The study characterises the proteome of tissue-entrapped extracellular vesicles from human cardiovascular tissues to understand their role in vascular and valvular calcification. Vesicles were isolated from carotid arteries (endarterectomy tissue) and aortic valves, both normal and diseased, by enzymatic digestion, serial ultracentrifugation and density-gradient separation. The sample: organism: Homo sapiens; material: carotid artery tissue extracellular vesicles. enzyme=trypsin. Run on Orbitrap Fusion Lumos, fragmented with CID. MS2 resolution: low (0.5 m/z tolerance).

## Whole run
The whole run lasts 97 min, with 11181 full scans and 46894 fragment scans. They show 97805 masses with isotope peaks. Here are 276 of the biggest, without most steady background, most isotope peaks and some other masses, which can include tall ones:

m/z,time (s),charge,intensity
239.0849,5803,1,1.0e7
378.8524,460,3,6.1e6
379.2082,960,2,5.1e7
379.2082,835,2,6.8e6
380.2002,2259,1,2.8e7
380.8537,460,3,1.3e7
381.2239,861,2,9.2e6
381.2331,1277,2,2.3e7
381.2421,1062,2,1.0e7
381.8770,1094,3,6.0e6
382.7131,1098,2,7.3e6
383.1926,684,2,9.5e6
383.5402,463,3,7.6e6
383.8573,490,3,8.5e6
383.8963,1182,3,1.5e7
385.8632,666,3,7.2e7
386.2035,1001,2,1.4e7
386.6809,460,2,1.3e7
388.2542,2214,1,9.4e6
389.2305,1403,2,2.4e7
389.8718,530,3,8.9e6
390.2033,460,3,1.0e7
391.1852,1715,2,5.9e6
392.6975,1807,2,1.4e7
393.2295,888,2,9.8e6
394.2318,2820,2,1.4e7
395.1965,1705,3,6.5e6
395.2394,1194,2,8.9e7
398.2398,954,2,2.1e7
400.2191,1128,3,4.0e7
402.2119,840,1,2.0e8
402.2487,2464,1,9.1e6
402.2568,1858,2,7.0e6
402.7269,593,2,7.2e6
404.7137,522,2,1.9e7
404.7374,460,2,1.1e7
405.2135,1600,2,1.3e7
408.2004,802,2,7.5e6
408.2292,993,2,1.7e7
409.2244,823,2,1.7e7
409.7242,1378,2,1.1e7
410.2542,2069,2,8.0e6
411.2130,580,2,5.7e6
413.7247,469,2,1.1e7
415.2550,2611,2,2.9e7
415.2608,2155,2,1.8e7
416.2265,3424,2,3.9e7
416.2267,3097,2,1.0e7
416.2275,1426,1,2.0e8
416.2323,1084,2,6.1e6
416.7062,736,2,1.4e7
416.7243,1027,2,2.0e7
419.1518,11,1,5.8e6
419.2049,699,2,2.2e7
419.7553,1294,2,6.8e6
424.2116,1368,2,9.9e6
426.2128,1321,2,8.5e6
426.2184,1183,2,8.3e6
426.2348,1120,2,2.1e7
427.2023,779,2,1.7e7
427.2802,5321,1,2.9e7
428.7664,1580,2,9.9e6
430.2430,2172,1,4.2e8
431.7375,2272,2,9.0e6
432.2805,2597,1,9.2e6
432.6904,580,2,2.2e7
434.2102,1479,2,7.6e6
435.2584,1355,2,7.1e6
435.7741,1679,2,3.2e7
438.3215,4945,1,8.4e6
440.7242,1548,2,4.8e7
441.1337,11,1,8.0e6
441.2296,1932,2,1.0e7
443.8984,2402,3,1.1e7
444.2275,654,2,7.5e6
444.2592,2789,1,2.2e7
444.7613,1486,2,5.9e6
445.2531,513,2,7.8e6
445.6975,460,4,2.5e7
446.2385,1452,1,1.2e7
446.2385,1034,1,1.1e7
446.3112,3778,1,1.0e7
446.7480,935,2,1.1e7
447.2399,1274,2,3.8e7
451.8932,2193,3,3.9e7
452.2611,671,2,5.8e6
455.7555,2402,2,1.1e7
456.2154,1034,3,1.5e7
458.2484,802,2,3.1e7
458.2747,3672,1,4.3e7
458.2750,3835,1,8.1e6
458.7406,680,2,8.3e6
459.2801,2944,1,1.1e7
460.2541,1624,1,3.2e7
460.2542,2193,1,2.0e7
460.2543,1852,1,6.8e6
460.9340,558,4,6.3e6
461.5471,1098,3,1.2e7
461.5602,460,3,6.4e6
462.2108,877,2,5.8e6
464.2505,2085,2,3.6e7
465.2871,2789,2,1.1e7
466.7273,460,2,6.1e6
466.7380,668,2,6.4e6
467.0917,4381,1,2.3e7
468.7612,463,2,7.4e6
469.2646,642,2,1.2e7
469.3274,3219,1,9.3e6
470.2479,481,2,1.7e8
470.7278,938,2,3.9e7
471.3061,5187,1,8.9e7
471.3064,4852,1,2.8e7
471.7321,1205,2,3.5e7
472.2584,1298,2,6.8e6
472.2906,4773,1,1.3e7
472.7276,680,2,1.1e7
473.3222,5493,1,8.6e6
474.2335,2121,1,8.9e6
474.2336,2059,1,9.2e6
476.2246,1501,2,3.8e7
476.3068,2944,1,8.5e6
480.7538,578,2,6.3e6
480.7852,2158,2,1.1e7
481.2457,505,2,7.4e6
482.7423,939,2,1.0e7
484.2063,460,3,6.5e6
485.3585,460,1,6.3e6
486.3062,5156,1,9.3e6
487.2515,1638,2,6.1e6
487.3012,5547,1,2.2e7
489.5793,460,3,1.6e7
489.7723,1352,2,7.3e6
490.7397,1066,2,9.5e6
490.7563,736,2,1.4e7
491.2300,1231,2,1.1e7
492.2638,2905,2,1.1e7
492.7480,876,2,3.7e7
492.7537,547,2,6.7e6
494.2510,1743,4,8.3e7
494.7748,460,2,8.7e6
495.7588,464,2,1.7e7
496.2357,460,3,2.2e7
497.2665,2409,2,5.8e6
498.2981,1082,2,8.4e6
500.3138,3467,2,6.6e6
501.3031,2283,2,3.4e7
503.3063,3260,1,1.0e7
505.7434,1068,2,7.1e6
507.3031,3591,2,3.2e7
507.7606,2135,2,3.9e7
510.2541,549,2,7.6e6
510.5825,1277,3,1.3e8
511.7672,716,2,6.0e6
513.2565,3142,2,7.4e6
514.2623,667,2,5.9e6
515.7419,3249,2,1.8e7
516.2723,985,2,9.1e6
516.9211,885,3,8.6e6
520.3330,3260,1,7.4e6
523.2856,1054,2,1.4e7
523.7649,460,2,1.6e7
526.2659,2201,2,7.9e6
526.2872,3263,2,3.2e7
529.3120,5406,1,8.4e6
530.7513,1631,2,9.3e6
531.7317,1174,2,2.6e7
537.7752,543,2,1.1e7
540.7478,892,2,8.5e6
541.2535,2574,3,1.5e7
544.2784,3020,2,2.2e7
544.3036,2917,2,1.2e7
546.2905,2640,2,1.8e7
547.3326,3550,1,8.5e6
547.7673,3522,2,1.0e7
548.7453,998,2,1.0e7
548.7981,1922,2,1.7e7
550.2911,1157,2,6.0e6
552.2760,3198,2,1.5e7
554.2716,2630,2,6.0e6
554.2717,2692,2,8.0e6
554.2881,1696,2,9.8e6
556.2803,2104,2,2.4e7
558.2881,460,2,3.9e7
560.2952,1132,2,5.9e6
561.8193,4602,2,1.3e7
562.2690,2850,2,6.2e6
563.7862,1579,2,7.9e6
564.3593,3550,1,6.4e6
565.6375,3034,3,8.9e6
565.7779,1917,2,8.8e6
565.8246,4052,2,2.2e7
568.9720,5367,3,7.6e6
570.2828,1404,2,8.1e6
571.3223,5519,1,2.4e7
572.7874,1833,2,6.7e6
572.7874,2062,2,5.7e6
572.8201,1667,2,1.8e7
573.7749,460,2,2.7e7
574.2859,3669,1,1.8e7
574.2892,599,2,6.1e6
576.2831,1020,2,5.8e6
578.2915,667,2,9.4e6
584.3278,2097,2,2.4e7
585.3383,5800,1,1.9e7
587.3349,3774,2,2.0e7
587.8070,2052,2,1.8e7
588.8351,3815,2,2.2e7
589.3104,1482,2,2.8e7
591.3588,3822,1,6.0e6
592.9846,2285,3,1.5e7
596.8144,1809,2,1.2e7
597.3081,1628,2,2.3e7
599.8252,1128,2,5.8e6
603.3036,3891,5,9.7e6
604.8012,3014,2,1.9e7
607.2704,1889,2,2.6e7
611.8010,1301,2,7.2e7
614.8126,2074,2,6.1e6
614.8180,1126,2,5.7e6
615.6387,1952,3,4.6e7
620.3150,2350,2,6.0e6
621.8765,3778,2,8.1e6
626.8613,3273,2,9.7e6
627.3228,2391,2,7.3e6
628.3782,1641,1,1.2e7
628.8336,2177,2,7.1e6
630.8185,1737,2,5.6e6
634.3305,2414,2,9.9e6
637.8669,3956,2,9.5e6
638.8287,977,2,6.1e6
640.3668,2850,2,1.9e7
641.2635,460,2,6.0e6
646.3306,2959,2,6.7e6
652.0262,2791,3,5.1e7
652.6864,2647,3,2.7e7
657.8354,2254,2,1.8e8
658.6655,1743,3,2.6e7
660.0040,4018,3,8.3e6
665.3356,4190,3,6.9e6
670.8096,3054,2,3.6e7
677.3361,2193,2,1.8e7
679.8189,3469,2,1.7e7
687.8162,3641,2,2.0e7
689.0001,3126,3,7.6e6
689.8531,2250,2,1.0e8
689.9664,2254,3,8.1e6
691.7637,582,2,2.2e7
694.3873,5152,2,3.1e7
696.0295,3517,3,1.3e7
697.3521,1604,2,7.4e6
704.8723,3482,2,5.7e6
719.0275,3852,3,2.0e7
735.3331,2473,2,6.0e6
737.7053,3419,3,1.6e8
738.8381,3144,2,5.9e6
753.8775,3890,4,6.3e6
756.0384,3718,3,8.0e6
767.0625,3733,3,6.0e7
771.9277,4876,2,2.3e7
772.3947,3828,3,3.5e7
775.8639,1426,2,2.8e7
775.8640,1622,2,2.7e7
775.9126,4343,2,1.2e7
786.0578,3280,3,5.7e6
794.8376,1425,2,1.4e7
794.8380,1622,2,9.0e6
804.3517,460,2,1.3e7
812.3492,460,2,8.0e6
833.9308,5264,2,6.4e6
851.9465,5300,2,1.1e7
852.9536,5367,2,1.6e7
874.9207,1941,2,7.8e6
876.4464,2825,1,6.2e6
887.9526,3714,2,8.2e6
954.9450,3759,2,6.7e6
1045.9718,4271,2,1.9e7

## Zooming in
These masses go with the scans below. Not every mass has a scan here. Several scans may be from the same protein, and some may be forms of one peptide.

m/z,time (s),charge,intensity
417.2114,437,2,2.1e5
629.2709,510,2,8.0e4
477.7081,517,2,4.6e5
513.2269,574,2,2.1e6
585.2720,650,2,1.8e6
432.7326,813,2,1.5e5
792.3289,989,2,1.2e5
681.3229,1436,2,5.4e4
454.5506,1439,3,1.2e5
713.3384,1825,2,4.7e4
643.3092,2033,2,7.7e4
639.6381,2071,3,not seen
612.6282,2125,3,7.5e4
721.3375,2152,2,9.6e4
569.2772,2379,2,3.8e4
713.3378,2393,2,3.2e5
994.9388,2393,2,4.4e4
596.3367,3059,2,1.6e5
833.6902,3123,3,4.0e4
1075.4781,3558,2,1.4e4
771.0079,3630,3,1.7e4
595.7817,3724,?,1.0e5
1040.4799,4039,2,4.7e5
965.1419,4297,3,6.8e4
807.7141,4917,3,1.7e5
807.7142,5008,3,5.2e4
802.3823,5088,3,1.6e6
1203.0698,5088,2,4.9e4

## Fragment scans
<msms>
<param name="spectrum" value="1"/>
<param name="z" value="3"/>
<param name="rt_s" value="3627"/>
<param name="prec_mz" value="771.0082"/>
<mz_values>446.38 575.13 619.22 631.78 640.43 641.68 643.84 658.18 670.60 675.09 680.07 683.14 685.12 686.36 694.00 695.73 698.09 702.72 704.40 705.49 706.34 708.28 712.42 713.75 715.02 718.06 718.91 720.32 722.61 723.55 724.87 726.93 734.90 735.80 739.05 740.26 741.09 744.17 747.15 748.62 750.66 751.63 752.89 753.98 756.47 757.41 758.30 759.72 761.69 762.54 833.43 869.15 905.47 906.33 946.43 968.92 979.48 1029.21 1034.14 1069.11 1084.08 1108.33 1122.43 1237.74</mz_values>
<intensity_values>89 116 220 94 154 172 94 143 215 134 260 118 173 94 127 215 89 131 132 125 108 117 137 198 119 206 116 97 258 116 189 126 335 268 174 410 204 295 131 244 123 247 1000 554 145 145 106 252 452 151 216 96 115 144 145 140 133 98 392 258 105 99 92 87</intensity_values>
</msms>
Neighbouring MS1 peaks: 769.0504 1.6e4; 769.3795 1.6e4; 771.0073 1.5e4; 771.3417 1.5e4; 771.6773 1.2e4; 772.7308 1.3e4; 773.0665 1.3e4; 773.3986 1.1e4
Proposed peptide: M[Dioxidation]AQQM[Oxidation]LDLEEQLEEEEAAR
Confidence: 35%
Peak identities:
740.26 b12^2+
1069.11 b18^2+
619.22 b10^2+
833.43 y7
946.43 y8
979.48 b8
704.40 y6
575.13 y5
1108.33 b9
869.15 b14^2+
446.38 y4

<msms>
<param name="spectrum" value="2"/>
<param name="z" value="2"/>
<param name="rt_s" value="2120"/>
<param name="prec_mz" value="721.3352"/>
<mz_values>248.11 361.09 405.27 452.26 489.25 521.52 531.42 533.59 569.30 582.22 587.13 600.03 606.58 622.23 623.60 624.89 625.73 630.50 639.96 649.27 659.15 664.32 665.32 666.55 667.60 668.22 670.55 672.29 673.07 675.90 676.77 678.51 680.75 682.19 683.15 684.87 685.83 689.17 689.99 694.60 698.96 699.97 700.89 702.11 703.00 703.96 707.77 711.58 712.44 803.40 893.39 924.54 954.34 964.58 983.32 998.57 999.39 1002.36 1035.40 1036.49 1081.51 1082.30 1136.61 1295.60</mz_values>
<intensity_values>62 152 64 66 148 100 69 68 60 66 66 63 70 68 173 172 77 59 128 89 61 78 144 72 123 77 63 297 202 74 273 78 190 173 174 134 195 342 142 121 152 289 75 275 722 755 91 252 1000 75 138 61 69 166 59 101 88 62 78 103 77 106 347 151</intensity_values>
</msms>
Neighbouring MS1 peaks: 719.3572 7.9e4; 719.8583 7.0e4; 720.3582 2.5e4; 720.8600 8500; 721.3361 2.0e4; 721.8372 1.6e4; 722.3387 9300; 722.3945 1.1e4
Proposed peptide: SW[Dioxidation]TAADM[Oxidation]AAQITK
Confidence: 85%
Peak identities:
712.44 parent-H2O^2+
1136.61 y11
964.58 y9
1295.60 b12
489.25 y4
893.39 y8
1035.40 y10
664.32 b6
1081.51 b10
248.11 y2

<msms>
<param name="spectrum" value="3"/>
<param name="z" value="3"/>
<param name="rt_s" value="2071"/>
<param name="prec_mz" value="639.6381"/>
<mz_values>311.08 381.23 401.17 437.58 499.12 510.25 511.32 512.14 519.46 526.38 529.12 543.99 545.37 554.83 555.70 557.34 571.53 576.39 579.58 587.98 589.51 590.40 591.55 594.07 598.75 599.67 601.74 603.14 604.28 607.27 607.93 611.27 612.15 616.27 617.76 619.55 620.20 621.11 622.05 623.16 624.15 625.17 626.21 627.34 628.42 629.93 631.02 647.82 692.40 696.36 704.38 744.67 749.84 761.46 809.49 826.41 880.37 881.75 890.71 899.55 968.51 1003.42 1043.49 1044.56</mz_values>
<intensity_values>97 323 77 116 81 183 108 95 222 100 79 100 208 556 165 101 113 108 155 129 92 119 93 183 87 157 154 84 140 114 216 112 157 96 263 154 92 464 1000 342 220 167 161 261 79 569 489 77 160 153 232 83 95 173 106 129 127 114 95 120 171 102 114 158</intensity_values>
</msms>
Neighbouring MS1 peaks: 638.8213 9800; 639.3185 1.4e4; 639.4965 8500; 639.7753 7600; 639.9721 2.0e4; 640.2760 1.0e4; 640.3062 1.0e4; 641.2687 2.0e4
Proposed peptide: HEM[Dioxidation]PPHIYAIADTAYR
Confidence: 85%
Peak identities:
554.83 b9^2+
381.23 b6^2+
704.38 b12^2+
519.46 b8^2+
510.25 y4
696.36 y6
880.37 y8
1043.49 y9
611.27 b10^2+
809.49 y7
890.71 y15^2+
744.67 y13^2+
647.82 y11^2+

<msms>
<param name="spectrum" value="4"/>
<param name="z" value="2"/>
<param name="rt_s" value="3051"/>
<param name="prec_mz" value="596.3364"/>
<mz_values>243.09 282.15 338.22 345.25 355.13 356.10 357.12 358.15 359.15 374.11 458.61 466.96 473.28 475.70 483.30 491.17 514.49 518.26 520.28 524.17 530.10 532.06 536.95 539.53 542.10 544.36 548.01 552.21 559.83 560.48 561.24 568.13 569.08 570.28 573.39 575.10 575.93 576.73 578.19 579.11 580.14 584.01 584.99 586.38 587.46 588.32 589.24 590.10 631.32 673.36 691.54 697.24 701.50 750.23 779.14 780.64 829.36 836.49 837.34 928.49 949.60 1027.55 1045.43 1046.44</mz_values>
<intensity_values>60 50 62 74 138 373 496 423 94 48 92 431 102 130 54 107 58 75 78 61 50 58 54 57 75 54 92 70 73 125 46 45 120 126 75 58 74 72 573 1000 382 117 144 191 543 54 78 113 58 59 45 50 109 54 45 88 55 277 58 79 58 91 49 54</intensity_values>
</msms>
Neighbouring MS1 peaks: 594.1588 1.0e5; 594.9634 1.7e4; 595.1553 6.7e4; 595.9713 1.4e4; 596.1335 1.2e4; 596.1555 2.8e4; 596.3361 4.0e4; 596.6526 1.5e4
Proposed peptide: ELISM[Dioxidation]IQVVK
Confidence: 90%
Peak identities:
587.46 parent-H2O^2+
356.10 b3
836.49 y7
586.38 y5
475.70 y8^2+
701.50 b6-H2O
473.28 y4
1027.55 b9-H2O
928.49 b8-H2O
345.25 y3
338.22 b3-H2O
243.09 b2
949.60 y8
837.34 y7 13C
829.36 b7-H2O

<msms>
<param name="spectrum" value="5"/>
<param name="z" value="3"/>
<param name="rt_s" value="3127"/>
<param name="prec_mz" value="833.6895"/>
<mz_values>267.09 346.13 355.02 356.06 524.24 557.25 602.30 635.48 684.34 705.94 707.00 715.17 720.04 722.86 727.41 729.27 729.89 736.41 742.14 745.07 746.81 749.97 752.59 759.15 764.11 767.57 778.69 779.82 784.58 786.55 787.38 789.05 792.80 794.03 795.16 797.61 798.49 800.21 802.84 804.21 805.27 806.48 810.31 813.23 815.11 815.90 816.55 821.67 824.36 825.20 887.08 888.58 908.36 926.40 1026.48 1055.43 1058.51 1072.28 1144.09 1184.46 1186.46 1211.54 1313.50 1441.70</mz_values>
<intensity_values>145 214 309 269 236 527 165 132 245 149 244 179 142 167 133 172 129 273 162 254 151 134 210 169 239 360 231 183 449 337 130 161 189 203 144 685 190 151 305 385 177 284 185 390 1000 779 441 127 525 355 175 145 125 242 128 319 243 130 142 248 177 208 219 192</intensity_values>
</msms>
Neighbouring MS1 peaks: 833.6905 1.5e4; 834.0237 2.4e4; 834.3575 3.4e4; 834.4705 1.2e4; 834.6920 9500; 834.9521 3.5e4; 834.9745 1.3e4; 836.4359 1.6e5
Proposed peptide: IAQLEEELEEEQGNM[Dioxidation]EAM[Oxidation]SDR
Confidence: 40%
Peak identities:
813.23 b7
1055.43 b9
1184.46 b10
684.34 b6
926.40 b8
524.24 y4
1313.50 b11
1441.70 b12
1186.46 y10
722.86 y12^2+
888.58 b15^2+
749.97 b13^2+
908.36 y15^2+ or b8-H2O

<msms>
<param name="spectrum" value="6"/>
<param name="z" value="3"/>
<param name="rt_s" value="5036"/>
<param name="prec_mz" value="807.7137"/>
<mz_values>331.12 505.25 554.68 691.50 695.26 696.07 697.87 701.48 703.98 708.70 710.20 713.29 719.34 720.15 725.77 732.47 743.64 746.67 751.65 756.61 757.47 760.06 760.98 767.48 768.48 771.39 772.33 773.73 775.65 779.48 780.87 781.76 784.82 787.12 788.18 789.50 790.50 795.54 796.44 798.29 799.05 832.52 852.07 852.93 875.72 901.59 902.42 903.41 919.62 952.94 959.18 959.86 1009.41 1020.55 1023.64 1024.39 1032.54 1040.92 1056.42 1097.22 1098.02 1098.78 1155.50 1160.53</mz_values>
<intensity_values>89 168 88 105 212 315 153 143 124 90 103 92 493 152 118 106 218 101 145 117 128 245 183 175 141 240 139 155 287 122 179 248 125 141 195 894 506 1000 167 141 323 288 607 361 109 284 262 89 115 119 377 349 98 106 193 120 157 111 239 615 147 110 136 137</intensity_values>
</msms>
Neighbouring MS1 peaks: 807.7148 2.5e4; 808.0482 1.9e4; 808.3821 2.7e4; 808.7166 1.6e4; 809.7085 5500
Proposed peptide: IDFEDVIAEPEGTHSFDGIW[Oxidation]K
Confidence: 45%
Alternatives: IDFEDVIAEPEGTH[Oxidation]SFDGIWK, 25%; IDFEDVIAEP[Oxidation]EGTHSFDGIWK, 5%
Peak identities, taking the likeliest candidate:
795.54 y14^2+
1097.22 y19^2+
852.07 y15^2+
719.34 b6
959.18 y17^2+
832.52 b7
901.59 y16^2+
760.06 y13^2+
695.26 y12^2+
1023.64 y18^2+
505.25 b4
1032.54 b9
720.15 b6 13C
701.48 b6-H2O

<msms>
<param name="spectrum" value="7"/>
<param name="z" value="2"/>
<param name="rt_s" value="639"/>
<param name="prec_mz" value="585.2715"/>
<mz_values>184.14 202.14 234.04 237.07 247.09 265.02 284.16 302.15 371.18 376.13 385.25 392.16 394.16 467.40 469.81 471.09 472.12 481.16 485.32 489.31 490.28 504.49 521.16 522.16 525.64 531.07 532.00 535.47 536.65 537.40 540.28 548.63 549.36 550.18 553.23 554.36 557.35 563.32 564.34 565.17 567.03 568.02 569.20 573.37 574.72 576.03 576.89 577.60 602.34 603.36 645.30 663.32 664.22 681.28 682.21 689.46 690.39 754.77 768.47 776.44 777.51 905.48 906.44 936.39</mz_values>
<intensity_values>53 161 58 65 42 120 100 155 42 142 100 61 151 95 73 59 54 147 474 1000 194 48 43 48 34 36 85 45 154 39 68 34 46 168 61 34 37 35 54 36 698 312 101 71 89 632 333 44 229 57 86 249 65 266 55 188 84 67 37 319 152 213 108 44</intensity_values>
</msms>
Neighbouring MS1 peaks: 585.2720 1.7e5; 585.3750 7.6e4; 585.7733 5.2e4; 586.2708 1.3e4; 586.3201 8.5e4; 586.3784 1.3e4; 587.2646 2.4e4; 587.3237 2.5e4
Proposed peptide: M[Dioxidation]TESSLPSASK
Confidence: 90%
Peak identities:
489.31 y5
576.03 parent-H2O^2+
776.44 y8
681.28 b6
663.32 b6-H2O
602.34 y6
905.48 y9
490.28 y5 13C
689.46 y7
550.18 b5-H2O
302.15 y6^2+
777.51 y8 13C
394.16 b3
481.16 b4
376.13 b3-H2O
265.02 b2
906.44 y9 13C
690.39 y7 13C
664.22 b6-H2O 13C
237.07 a2
392.16 y4
234.04 y2
603.36 y6 13C
682.21 b6 13C
936.39 b9
247.09 b2-H2O

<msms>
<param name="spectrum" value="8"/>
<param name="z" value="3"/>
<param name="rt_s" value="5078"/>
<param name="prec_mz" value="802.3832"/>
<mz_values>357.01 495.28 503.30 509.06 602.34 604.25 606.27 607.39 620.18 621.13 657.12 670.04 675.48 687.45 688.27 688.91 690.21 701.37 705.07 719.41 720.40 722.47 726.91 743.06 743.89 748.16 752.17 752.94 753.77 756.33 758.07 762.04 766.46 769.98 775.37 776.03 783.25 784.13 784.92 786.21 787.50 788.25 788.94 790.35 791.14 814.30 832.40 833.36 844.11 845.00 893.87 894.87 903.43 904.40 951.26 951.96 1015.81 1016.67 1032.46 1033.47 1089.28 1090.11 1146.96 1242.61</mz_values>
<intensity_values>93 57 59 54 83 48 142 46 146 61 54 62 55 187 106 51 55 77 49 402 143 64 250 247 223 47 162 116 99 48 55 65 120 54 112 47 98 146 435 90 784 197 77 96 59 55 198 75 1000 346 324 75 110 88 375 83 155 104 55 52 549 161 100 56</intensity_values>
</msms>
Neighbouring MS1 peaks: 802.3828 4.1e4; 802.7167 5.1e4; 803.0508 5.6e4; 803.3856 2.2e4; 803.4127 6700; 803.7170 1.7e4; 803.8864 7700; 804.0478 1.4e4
Proposed peptide: IDFEDVIAEPEGTHSFDGIWK
Confidence: 99%
Peak identities:
844.11 y15^2+
787.50 y14^2+
1089.28 y19^2+
719.41 b6
951.26 y17^2+
893.87 y16^2+
743.06 y13-H2O^2+
832.40 b7
687.45 y12^2+
752.17 y13^2+
1015.81 y18^2+
620.18 b5
720.40 b6 13C
903.43 b8
1146.96 y20^2+
602.34 b5-H2O
951.96 b17^2+
701.37 b6-H2O
833.36 b7 13C
621.13 b5 13C
503.30 y4
495.28 y8^2+
1032.46 b9
814.30 b7-H2O

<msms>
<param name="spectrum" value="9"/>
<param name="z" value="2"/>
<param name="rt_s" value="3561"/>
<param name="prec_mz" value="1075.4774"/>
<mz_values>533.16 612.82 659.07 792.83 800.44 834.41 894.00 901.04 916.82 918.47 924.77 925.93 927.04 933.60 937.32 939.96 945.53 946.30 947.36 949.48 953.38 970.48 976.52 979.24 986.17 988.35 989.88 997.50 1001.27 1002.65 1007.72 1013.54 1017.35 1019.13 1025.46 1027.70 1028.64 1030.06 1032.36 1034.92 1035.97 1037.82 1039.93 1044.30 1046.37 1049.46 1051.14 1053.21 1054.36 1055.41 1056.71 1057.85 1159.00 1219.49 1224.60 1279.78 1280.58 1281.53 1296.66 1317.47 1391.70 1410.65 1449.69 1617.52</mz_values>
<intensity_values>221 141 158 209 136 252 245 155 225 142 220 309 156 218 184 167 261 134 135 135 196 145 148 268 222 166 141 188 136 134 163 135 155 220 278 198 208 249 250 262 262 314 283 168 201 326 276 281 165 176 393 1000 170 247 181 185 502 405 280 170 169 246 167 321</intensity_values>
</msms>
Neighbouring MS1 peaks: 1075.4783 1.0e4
Proposed peptide: APW[Oxidation]IEQEGPEYWDQETR
Confidence: 35%
Peak identities:
1280.58 y10
1281.53 y10 13C
1617.52 b13
1039.93 y16^2+
834.41 y6
533.16 y4
997.50 y7

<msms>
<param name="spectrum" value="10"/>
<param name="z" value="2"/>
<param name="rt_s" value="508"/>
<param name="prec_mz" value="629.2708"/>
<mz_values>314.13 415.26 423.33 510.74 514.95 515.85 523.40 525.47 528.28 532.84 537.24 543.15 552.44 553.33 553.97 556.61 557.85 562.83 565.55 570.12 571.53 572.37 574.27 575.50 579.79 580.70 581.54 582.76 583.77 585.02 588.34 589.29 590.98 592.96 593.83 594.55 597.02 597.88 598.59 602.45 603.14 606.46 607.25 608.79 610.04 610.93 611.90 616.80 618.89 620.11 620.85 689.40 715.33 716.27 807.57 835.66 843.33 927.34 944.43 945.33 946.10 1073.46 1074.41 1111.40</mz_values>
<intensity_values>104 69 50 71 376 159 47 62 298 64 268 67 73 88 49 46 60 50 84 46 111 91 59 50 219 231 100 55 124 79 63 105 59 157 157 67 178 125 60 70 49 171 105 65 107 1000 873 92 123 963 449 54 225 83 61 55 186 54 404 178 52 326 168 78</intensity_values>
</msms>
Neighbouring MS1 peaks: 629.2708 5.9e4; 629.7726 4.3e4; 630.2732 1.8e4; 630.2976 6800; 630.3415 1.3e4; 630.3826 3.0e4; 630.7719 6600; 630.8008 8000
Proposed peptide: ALETQM[Dioxidation]EEM[Oxidation]K
Confidence: 90%
Peak identities:
620.11 parent-H2O^2+
944.43 y7
1073.46 y8
537.24 y8^2+
715.33 y5
843.33 y6
945.33 y7 13C
1074.41 y8 13C
314.13 b3
716.27 y5 13C
1111.40 b9
552.44 y4
415.26 b4
543.15 b5
689.40 b6-NH3
927.34 y7-NH3
423.33 y3

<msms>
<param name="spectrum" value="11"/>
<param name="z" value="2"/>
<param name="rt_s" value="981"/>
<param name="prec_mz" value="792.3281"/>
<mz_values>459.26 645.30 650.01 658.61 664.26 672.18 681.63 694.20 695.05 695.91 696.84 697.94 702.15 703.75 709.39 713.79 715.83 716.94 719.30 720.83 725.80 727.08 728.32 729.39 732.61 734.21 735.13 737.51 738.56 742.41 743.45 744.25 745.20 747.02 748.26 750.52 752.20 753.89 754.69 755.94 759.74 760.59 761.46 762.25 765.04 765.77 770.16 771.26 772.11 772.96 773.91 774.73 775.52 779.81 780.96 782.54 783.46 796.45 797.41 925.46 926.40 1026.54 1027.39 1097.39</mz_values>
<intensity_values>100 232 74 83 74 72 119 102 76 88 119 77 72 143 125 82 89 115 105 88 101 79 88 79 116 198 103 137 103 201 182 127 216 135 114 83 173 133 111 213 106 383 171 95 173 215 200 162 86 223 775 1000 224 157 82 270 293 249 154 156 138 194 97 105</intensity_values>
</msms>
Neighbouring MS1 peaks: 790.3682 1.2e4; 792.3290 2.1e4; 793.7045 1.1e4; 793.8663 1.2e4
Proposed peptide: ELDEATESNEAM[Dioxidation]GR
Confidence: 35%
Peak identities:
783.46 parent-H2O^2+
796.45 y7
1026.54 y9
925.46 y8
797.41 y7 13C
709.39 y6
1097.39 y10
459.26 a4
1027.39 y9 13C

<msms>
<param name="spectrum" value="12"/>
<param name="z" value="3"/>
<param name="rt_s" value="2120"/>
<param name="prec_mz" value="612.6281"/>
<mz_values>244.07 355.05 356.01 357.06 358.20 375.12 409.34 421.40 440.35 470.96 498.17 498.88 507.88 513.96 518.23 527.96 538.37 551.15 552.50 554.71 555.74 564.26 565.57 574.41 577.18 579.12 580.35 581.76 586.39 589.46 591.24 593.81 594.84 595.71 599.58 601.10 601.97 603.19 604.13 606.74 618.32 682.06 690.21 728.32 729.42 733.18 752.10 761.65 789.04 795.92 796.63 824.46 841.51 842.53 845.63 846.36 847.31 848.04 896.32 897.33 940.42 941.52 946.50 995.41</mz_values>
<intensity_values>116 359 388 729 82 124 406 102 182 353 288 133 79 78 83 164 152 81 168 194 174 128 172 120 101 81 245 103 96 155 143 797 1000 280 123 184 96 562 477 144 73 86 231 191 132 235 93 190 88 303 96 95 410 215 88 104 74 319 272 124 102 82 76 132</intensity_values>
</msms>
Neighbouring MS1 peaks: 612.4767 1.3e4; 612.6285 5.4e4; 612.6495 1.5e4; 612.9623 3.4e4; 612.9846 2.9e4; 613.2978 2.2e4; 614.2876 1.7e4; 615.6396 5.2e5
Proposed peptide: KLEDEILVM[Dioxidation]DDQNNK
Confidence: 90%
Peak identities:
357.06 y3-H2O
841.51 b7
470.96 b8^2+
498.17 y8^2+
896.32 y7
733.18 y6
842.53 b7 13C
554.71 y9^2+
728.32 b6
552.50 b9^2+
606.74 parent-H2O^3+
995.41 y8
375.12 y3
897.33 y7 13C
244.07 y2-NH3 or b4^2+
421.40 b7^2+
940.42 b8
845.63 b14^2+ or y14-H2O^2+
358.20 y3-H2O 13C
618.32 y5

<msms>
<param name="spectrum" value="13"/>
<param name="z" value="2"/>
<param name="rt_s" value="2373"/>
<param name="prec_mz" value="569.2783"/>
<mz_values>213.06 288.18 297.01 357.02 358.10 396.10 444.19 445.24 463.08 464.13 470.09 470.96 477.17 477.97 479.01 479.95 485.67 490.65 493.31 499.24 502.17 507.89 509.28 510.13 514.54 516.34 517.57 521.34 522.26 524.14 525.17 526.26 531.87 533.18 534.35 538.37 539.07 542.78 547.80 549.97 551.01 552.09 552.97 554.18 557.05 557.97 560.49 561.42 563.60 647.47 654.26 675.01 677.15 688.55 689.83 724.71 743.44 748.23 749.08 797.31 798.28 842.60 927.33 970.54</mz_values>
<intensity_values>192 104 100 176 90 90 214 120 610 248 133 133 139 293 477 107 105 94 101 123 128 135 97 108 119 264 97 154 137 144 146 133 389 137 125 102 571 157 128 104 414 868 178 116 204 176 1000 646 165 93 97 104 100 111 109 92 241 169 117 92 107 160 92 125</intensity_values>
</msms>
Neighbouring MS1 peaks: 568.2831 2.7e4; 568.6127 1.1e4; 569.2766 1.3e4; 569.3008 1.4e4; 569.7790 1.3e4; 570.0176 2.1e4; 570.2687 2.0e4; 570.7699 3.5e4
Proposed peptide: no confident match

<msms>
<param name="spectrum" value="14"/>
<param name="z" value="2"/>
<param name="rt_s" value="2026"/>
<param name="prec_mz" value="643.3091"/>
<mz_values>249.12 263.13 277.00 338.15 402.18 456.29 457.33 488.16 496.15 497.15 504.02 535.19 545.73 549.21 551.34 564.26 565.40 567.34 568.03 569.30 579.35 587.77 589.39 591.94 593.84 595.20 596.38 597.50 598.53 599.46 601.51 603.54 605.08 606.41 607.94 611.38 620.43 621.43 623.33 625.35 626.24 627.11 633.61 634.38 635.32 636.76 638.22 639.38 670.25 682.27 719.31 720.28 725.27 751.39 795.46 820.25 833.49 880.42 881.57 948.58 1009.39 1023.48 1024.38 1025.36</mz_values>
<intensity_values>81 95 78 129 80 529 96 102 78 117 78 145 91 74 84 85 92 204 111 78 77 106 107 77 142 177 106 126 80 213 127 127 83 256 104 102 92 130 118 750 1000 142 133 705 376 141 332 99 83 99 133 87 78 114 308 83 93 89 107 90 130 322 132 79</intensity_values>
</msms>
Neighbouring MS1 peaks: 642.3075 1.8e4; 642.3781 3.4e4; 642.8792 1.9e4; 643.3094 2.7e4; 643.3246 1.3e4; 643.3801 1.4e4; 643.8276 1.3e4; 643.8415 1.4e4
Proposed peptide: YLEEIATQM[Dioxidation]R
Confidence: 90%
Peak identities:
634.38 parent-H2O^2+
638.22 y5
567.34 y4
535.19 b4
719.31 b6
1009.39 y8
338.15 y2
751.39 y6
639.38 y5 13C
880.42 y7
249.12 a2
496.15 y8-H2O^2+
277.00 b2
549.21 y4-H2O

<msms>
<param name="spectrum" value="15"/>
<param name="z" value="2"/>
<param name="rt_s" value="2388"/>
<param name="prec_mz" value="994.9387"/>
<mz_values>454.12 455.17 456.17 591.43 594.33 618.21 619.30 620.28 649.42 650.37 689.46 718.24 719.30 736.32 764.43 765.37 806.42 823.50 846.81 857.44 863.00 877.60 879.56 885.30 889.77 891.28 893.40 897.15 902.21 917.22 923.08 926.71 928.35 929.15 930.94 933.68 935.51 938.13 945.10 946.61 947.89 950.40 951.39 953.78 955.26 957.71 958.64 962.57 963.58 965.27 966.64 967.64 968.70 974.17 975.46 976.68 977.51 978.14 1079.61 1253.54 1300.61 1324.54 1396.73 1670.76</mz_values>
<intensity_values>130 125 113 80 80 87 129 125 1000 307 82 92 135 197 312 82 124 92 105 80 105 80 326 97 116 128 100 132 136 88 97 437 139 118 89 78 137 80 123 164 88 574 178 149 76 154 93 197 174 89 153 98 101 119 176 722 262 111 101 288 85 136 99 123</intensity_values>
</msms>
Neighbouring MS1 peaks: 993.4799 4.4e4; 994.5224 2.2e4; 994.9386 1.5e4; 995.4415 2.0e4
Proposed peptide: GGSYTQAASSDSAQGSDVSLT
Confidence: 90%
Peak identities:
1253.54 y13
736.32 b8
1324.54 y14
719.30 b8-NH3
806.42 y8 or b9-NH3
1079.61 y11
893.40 b10-NH3
718.24 b8-H2O
823.50 b9
877.60 y9
594.33 b6

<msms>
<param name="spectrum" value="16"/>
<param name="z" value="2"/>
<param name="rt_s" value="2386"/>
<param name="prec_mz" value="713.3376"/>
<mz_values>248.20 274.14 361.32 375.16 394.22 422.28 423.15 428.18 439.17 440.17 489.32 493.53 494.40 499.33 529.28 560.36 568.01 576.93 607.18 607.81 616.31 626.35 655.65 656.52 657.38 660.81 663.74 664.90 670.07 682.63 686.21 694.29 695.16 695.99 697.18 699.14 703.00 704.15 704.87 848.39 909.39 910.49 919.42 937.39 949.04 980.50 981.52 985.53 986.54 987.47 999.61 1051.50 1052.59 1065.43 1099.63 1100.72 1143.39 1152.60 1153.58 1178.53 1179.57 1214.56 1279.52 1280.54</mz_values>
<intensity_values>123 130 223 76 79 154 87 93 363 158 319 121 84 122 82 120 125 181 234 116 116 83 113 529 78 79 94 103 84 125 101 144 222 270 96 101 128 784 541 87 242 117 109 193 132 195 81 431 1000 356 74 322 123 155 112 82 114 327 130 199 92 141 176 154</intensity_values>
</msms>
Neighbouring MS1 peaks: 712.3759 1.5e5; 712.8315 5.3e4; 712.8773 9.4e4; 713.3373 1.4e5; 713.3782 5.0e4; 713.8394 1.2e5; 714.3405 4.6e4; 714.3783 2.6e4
Relative to scan 2, the neutral mass is about 16.00 Da lighter. The peaks in common include that scan's y2 and y4. Moved by the same mass: that scan's b10 to 1065.43, b12 to 1279.52.
Proposed peptide: SWTAADM[Dioxidation]AAQITK
Confidence: 90%
Peak identities:
704.15 parent-H2O^2+
1152.60 y11
1051.50 y10
489.32 y4
909.39 y8
361.32 y3
1178.53 b11
980.50 y9
937.39 b9
576.93 y11^2+
1279.52 b12
1065.43 b10
1280.54 b12 13C
274.14 b2
1153.58 y11 13C
1052.59 y10 13C
248.20 y2
499.33 b5-H2O
560.36 y5
910.49 y8 13C
919.42 b9-H2O
428.18 b4-H2O
1179.57 b11 13C
848.39 b8-H2O
670.07 y12^2+
981.52 y9 13C
660.81 y12-H2O^2+
375.16 b3

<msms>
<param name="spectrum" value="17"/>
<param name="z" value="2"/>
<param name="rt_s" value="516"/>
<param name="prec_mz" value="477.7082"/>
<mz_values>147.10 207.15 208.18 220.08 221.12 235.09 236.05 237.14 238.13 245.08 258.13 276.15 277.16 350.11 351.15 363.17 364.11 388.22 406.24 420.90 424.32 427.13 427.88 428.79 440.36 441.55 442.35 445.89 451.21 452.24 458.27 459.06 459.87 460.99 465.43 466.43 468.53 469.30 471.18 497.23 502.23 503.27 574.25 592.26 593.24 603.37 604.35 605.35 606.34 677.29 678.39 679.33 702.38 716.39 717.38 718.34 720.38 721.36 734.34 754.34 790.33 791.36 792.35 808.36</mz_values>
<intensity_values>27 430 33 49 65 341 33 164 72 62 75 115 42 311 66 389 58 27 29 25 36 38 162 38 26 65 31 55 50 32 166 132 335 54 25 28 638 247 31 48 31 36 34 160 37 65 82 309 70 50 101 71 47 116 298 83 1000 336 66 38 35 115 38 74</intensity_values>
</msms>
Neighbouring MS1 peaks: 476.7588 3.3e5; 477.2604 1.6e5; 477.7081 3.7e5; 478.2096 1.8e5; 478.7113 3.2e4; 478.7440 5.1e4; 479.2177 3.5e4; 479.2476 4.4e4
Proposed peptide: M[Dioxidation]ADELSEK
Confidence: 90%
Peak identities:
720.38 y6
468.53 parent-H2O^2+
207.15 a2
363.17 y3
235.09 b2
721.36 y6 13C
350.11 b3
605.35 y5
458.27 y4-H2O
592.26 b5
791.36 y7
276.15 y2
258.13 y2-H2O
808.36 b7
606.34 y5 13C
351.15 b3 13C
364.11 y3 13C
702.38 y6-H2O
792.35 y7 13C
593.24 b5 13C
790.33 b7-H2O
574.25 b5-H2O
147.10 y1

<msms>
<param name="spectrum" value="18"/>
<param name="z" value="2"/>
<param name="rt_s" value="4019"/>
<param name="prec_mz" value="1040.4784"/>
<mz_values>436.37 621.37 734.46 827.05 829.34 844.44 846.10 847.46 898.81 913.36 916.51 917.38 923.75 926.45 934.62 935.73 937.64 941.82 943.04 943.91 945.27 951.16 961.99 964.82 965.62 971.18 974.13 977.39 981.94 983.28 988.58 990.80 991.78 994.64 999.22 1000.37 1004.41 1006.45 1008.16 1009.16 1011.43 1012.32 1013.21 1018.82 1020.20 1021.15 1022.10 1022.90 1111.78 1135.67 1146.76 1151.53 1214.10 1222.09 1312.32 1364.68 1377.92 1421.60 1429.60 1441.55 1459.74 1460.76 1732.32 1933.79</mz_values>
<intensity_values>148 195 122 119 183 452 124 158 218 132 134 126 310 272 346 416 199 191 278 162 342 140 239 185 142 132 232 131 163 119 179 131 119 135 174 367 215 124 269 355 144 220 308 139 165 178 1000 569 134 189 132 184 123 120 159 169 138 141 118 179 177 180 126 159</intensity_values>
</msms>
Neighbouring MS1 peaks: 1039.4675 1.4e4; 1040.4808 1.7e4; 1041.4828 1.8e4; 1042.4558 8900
Proposed peptide: NM[Dioxidation]DPLNDNVTSLLNASSDK
Confidence: 40%
Peak identities:
844.44 y16^2+
934.62 y9
621.37 y6
829.34 y8-H2O
1460.76 y14-NH3
1441.55 b13-H2O
1459.74 b13
1933.79 b18
847.46 y8
436.37 y4
916.51 y9-H2O
734.46 y7

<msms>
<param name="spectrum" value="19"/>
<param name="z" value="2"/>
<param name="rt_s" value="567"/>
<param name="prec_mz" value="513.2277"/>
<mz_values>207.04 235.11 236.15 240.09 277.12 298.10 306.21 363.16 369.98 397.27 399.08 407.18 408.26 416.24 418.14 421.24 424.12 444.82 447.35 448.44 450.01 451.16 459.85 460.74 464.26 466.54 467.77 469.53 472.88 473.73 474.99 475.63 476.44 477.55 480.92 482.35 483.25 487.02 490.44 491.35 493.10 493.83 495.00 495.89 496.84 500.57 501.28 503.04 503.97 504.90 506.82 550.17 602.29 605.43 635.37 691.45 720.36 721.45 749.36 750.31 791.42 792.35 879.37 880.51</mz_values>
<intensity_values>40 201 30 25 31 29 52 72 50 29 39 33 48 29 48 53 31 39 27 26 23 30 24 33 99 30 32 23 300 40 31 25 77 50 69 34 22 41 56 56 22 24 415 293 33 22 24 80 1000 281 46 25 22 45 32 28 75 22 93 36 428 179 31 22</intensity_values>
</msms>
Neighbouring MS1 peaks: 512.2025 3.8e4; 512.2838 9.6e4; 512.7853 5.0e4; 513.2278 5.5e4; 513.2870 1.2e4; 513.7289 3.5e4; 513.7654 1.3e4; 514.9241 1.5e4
Compared with scan 17, the neutral mass is about 71.04 Da heavier. The peaks in common include scan 17's y3, y5, y6 and y7. Moved by the same mass: scan 17's b2 to 306.21 (b3 here), b3 to 421.24 (b4 here), b7 to 879.37 (b8 here).
Proposed peptide: AM[Dioxidation]ADELSEK
Confidence: 90%
Peak identities:
503.97 parent-H2O^2+
791.42 y7
235.11 b2
792.35 y7 13C
720.36 y6
363.16 y3
421.24 b4
306.21 b3
605.43 y5
635.37 a6
879.37 b8
550.17 b5
721.45 y6 13C
880.51 b8 13C

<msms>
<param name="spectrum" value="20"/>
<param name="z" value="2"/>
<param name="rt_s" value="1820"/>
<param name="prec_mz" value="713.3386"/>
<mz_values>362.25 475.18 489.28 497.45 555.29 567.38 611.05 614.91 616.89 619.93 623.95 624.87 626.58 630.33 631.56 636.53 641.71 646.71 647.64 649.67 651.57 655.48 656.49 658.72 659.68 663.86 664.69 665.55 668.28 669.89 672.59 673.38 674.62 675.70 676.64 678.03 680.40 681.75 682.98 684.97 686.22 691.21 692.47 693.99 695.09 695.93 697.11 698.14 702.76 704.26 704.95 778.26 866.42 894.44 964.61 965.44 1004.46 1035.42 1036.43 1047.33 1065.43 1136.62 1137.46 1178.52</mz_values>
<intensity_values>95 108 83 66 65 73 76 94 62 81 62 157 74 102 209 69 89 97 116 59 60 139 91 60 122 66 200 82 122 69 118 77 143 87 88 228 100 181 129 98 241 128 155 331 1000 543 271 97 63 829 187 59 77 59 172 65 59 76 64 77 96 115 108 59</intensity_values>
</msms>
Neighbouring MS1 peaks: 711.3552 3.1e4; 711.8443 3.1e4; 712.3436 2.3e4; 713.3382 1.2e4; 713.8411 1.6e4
Compared with scan 2, the neutral mass is about 15.99 Da lighter. The peaks in common include scan 2's y4, y9 and y11. Moved by the same mass: that scan's b10 to 1065.43.
Proposed peptide: SW[Oxidation]TAADM[Oxidation]AAQITK
Confidence: 90%
Peak identities:
704.26 parent-H2O^2+
631.56 y6
964.61 y9
1136.62 y11
630.33 b6-H2O
1065.43 b10
489.28 y4
866.42 b8
669.89 y12^2+
965.44 y9 13C
1178.52 b11

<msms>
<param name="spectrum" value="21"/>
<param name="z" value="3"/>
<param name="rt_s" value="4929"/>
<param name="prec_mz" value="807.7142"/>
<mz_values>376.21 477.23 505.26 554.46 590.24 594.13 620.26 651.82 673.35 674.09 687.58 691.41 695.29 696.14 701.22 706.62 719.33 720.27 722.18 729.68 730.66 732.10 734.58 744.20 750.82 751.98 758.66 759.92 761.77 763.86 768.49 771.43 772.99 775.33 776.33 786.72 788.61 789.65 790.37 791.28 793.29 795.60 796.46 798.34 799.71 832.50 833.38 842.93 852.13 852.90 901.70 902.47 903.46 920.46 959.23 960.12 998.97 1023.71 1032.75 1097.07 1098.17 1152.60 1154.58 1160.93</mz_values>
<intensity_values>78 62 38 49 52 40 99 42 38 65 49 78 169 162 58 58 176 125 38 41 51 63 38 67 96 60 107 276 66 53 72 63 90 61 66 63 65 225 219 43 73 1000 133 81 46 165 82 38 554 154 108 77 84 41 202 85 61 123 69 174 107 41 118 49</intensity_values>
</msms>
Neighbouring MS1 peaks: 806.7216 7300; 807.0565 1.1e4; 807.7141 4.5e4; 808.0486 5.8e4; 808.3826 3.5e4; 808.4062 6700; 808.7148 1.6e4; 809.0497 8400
Proposed peptide: IDFEDVIAEPEGTHSFDGIW[Oxidation]K
Confidence: 40%
Alternatives: IDFEDVIAEPEGTH[Oxidation]SFDGIWK, 20%; IDFEDVIAEP[Oxidation]EGTHSFDGIWK, 10%
Peak identities, taking the likeliest candidate:
795.60 y14^2+
852.13 y15^2+
759.92 y13^2+
959.23 y17^2+
719.33 b6
1097.07 y19^2+
695.29 y12^2+
832.50 b7
1023.71 y18^2+
1154.58 y20^2+
901.70 y16^2+
620.26 b5
750.82 y13-H2O^2+
903.46 b8
833.38 b7 13C
376.21 b3
505.26 b4

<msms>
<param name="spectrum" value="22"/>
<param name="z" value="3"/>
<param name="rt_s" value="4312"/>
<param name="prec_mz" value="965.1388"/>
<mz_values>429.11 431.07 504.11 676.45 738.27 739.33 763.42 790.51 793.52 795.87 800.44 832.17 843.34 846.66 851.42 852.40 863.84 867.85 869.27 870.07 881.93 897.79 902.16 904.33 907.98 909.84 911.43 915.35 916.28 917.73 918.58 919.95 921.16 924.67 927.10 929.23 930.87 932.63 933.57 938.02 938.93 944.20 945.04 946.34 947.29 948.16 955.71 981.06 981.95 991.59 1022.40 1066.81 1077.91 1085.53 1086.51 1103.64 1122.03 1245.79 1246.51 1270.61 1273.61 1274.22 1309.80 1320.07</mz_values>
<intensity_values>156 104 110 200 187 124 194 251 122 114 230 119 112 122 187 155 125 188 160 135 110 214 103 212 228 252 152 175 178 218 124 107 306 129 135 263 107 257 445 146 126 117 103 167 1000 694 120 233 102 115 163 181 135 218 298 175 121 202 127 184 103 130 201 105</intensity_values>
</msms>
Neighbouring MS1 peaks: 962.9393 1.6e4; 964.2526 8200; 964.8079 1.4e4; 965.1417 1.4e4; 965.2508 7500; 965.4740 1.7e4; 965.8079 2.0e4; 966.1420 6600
Proposed peptide: VHLTPVEGVPDSDYINASFINGYQEK isolated at M+1
Confidence: 45%
Alternatives: VHLTPVEGVPDSDYINASFIN[Deamidated]GYQEK, 5%
Peak identities, taking the likeliest candidate:
932.63 y16^2+ or b9
981.06 y17^2+
1085.53 y9
738.27 y6
851.42 y7
1270.61 y11

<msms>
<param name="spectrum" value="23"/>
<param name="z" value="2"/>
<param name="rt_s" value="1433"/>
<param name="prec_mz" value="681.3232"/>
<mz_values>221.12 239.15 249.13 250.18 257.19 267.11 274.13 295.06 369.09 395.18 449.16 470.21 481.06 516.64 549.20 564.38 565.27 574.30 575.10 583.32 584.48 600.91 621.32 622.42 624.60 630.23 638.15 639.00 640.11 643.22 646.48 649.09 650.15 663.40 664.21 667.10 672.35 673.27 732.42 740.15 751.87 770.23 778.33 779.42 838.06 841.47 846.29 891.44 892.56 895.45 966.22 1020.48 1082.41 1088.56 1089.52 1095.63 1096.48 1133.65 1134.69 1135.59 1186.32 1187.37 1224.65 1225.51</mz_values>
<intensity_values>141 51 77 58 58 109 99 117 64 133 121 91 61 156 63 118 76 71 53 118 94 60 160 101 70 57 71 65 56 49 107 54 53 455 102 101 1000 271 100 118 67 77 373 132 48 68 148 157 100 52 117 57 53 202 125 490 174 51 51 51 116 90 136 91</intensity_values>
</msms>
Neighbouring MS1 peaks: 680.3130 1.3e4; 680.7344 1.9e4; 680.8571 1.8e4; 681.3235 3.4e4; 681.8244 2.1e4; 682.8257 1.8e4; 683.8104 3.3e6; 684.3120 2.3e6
Proposed peptide: HESM[Dioxidation]ISELEVR
Confidence: 85%
Peak identities:
672.35 parent-H2O^2+
1095.63 y9
1088.56 b9
1096.48 y9 13C
516.64 y4
846.29 b7
1224.65 y10
1089.52 b9 13C
267.11 b2
732.42 y6
274.13 y2
1225.51 y10 13C
249.13 b2-H2O
257.19 y2-NH3
630.23 b5
239.15 a2

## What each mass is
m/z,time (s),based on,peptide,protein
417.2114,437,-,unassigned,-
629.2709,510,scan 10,ALETQM[Dioxidation]EEM[Oxidation]K,MYH11
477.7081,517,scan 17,M[Dioxidation]ADELSEK,CAV1
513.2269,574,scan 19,AM[Dioxidation]ADELSEK,CAV1
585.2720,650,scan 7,M[Dioxidation]TESSLPSASK,MYH11
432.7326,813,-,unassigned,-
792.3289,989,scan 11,ELDEATESNEAM[Dioxidation]GR (only a guess),"MYH11, if the peptide is right"
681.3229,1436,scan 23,HESM[Dioxidation]ISELEVR,MYH11
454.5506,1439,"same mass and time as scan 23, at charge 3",HESM[Dioxidation]ISELEVR,MYH11
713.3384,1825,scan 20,SW[Oxidation]TAADM[Oxidation]AAQITK,HLA-A (or a close relative)
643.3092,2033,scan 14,YLEEIATQM[Dioxidation]R,PFKP
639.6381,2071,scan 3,HEM[Dioxidation]PPHIYAIADTAYR,MYH11
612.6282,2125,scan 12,KLEDEILVM[Dioxidation]DDQNNK,MYH11
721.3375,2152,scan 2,SW[Dioxidation]TAADM[Oxidation]AAQITK,HLA-A (or a close relative)
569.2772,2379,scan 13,unassigned,-
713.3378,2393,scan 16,SWTAADM[Dioxidation]AAQITK,HLA-A (or a close relative)
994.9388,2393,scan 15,GGSYTQAASSDSAQGSDVSLT,HLA-A
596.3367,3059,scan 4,ELISM[Dioxidation]IQVVK,PTPRC
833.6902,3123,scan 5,IAQLEEELEEEQGNM[Dioxidation]EAM[Oxidation]SDR (only a guess),"MYH11, if the peptide is right"
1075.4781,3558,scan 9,APW[Oxidation]IEQEGPEYWDQETR (only a guess),"HLA-A, if the peptide is right"
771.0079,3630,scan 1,M[Dioxidation]AQQM[Oxidation]LDLEEQLEEEEAAR (only a guess),"MYH11, if the peptide is right"
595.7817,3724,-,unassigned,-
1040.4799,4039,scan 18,NM[Dioxidation]DPLNDNVTSLLNASSDK (only a guess),"MYH11, if the peptide is right"
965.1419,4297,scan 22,VHLTPVEGVPDSDYINASFINGYQEK isolated at M+1 (only a guess),"PTPRA, if the peptide is right"
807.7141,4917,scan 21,IDFEDVIAEPEGTHSFDGIW[Oxidation]K (only a guess),"CAV1, if the peptide is right"
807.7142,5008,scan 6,IDFEDVIAEPEGTHSFDGIW[Oxidation]K (only a guess),"CAV1, if the peptide is right"
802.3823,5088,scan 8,IDFEDVIAEPEGTHSFDGIWK,CAV1
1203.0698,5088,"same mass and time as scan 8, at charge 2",IDFEDVIAEPEGTHSFDGIWK,CAV1

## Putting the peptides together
- Scans 2, 15, 16 and 20: 2 peptides of HLA class I histocompatibility antigen, A alpha chain (HLA-A, P04439). These scans cover residues 156-168 and 341-361 of its 365 residues. 1 of the peptides could also come from a close relative. Scan 9 may belong here too.
- Scans 3, 7, 10, 12 and 23: 5 peptides of Myosin-11 (MYH11, P35749). These scans cover residues 148-163, 634-644, 982-996, 1032-1042 and 1536-1545 of its 1972 residues. Scans 1, 5, 11 and 18 may belong here too.
- Scans 8, 17 and 19: 3 peptides of Caveolin-1 (CAV1, Q03135). These scans cover residues 31-39 and 66-86 of its 178 residues. Scans 6 and 21 may belong here too.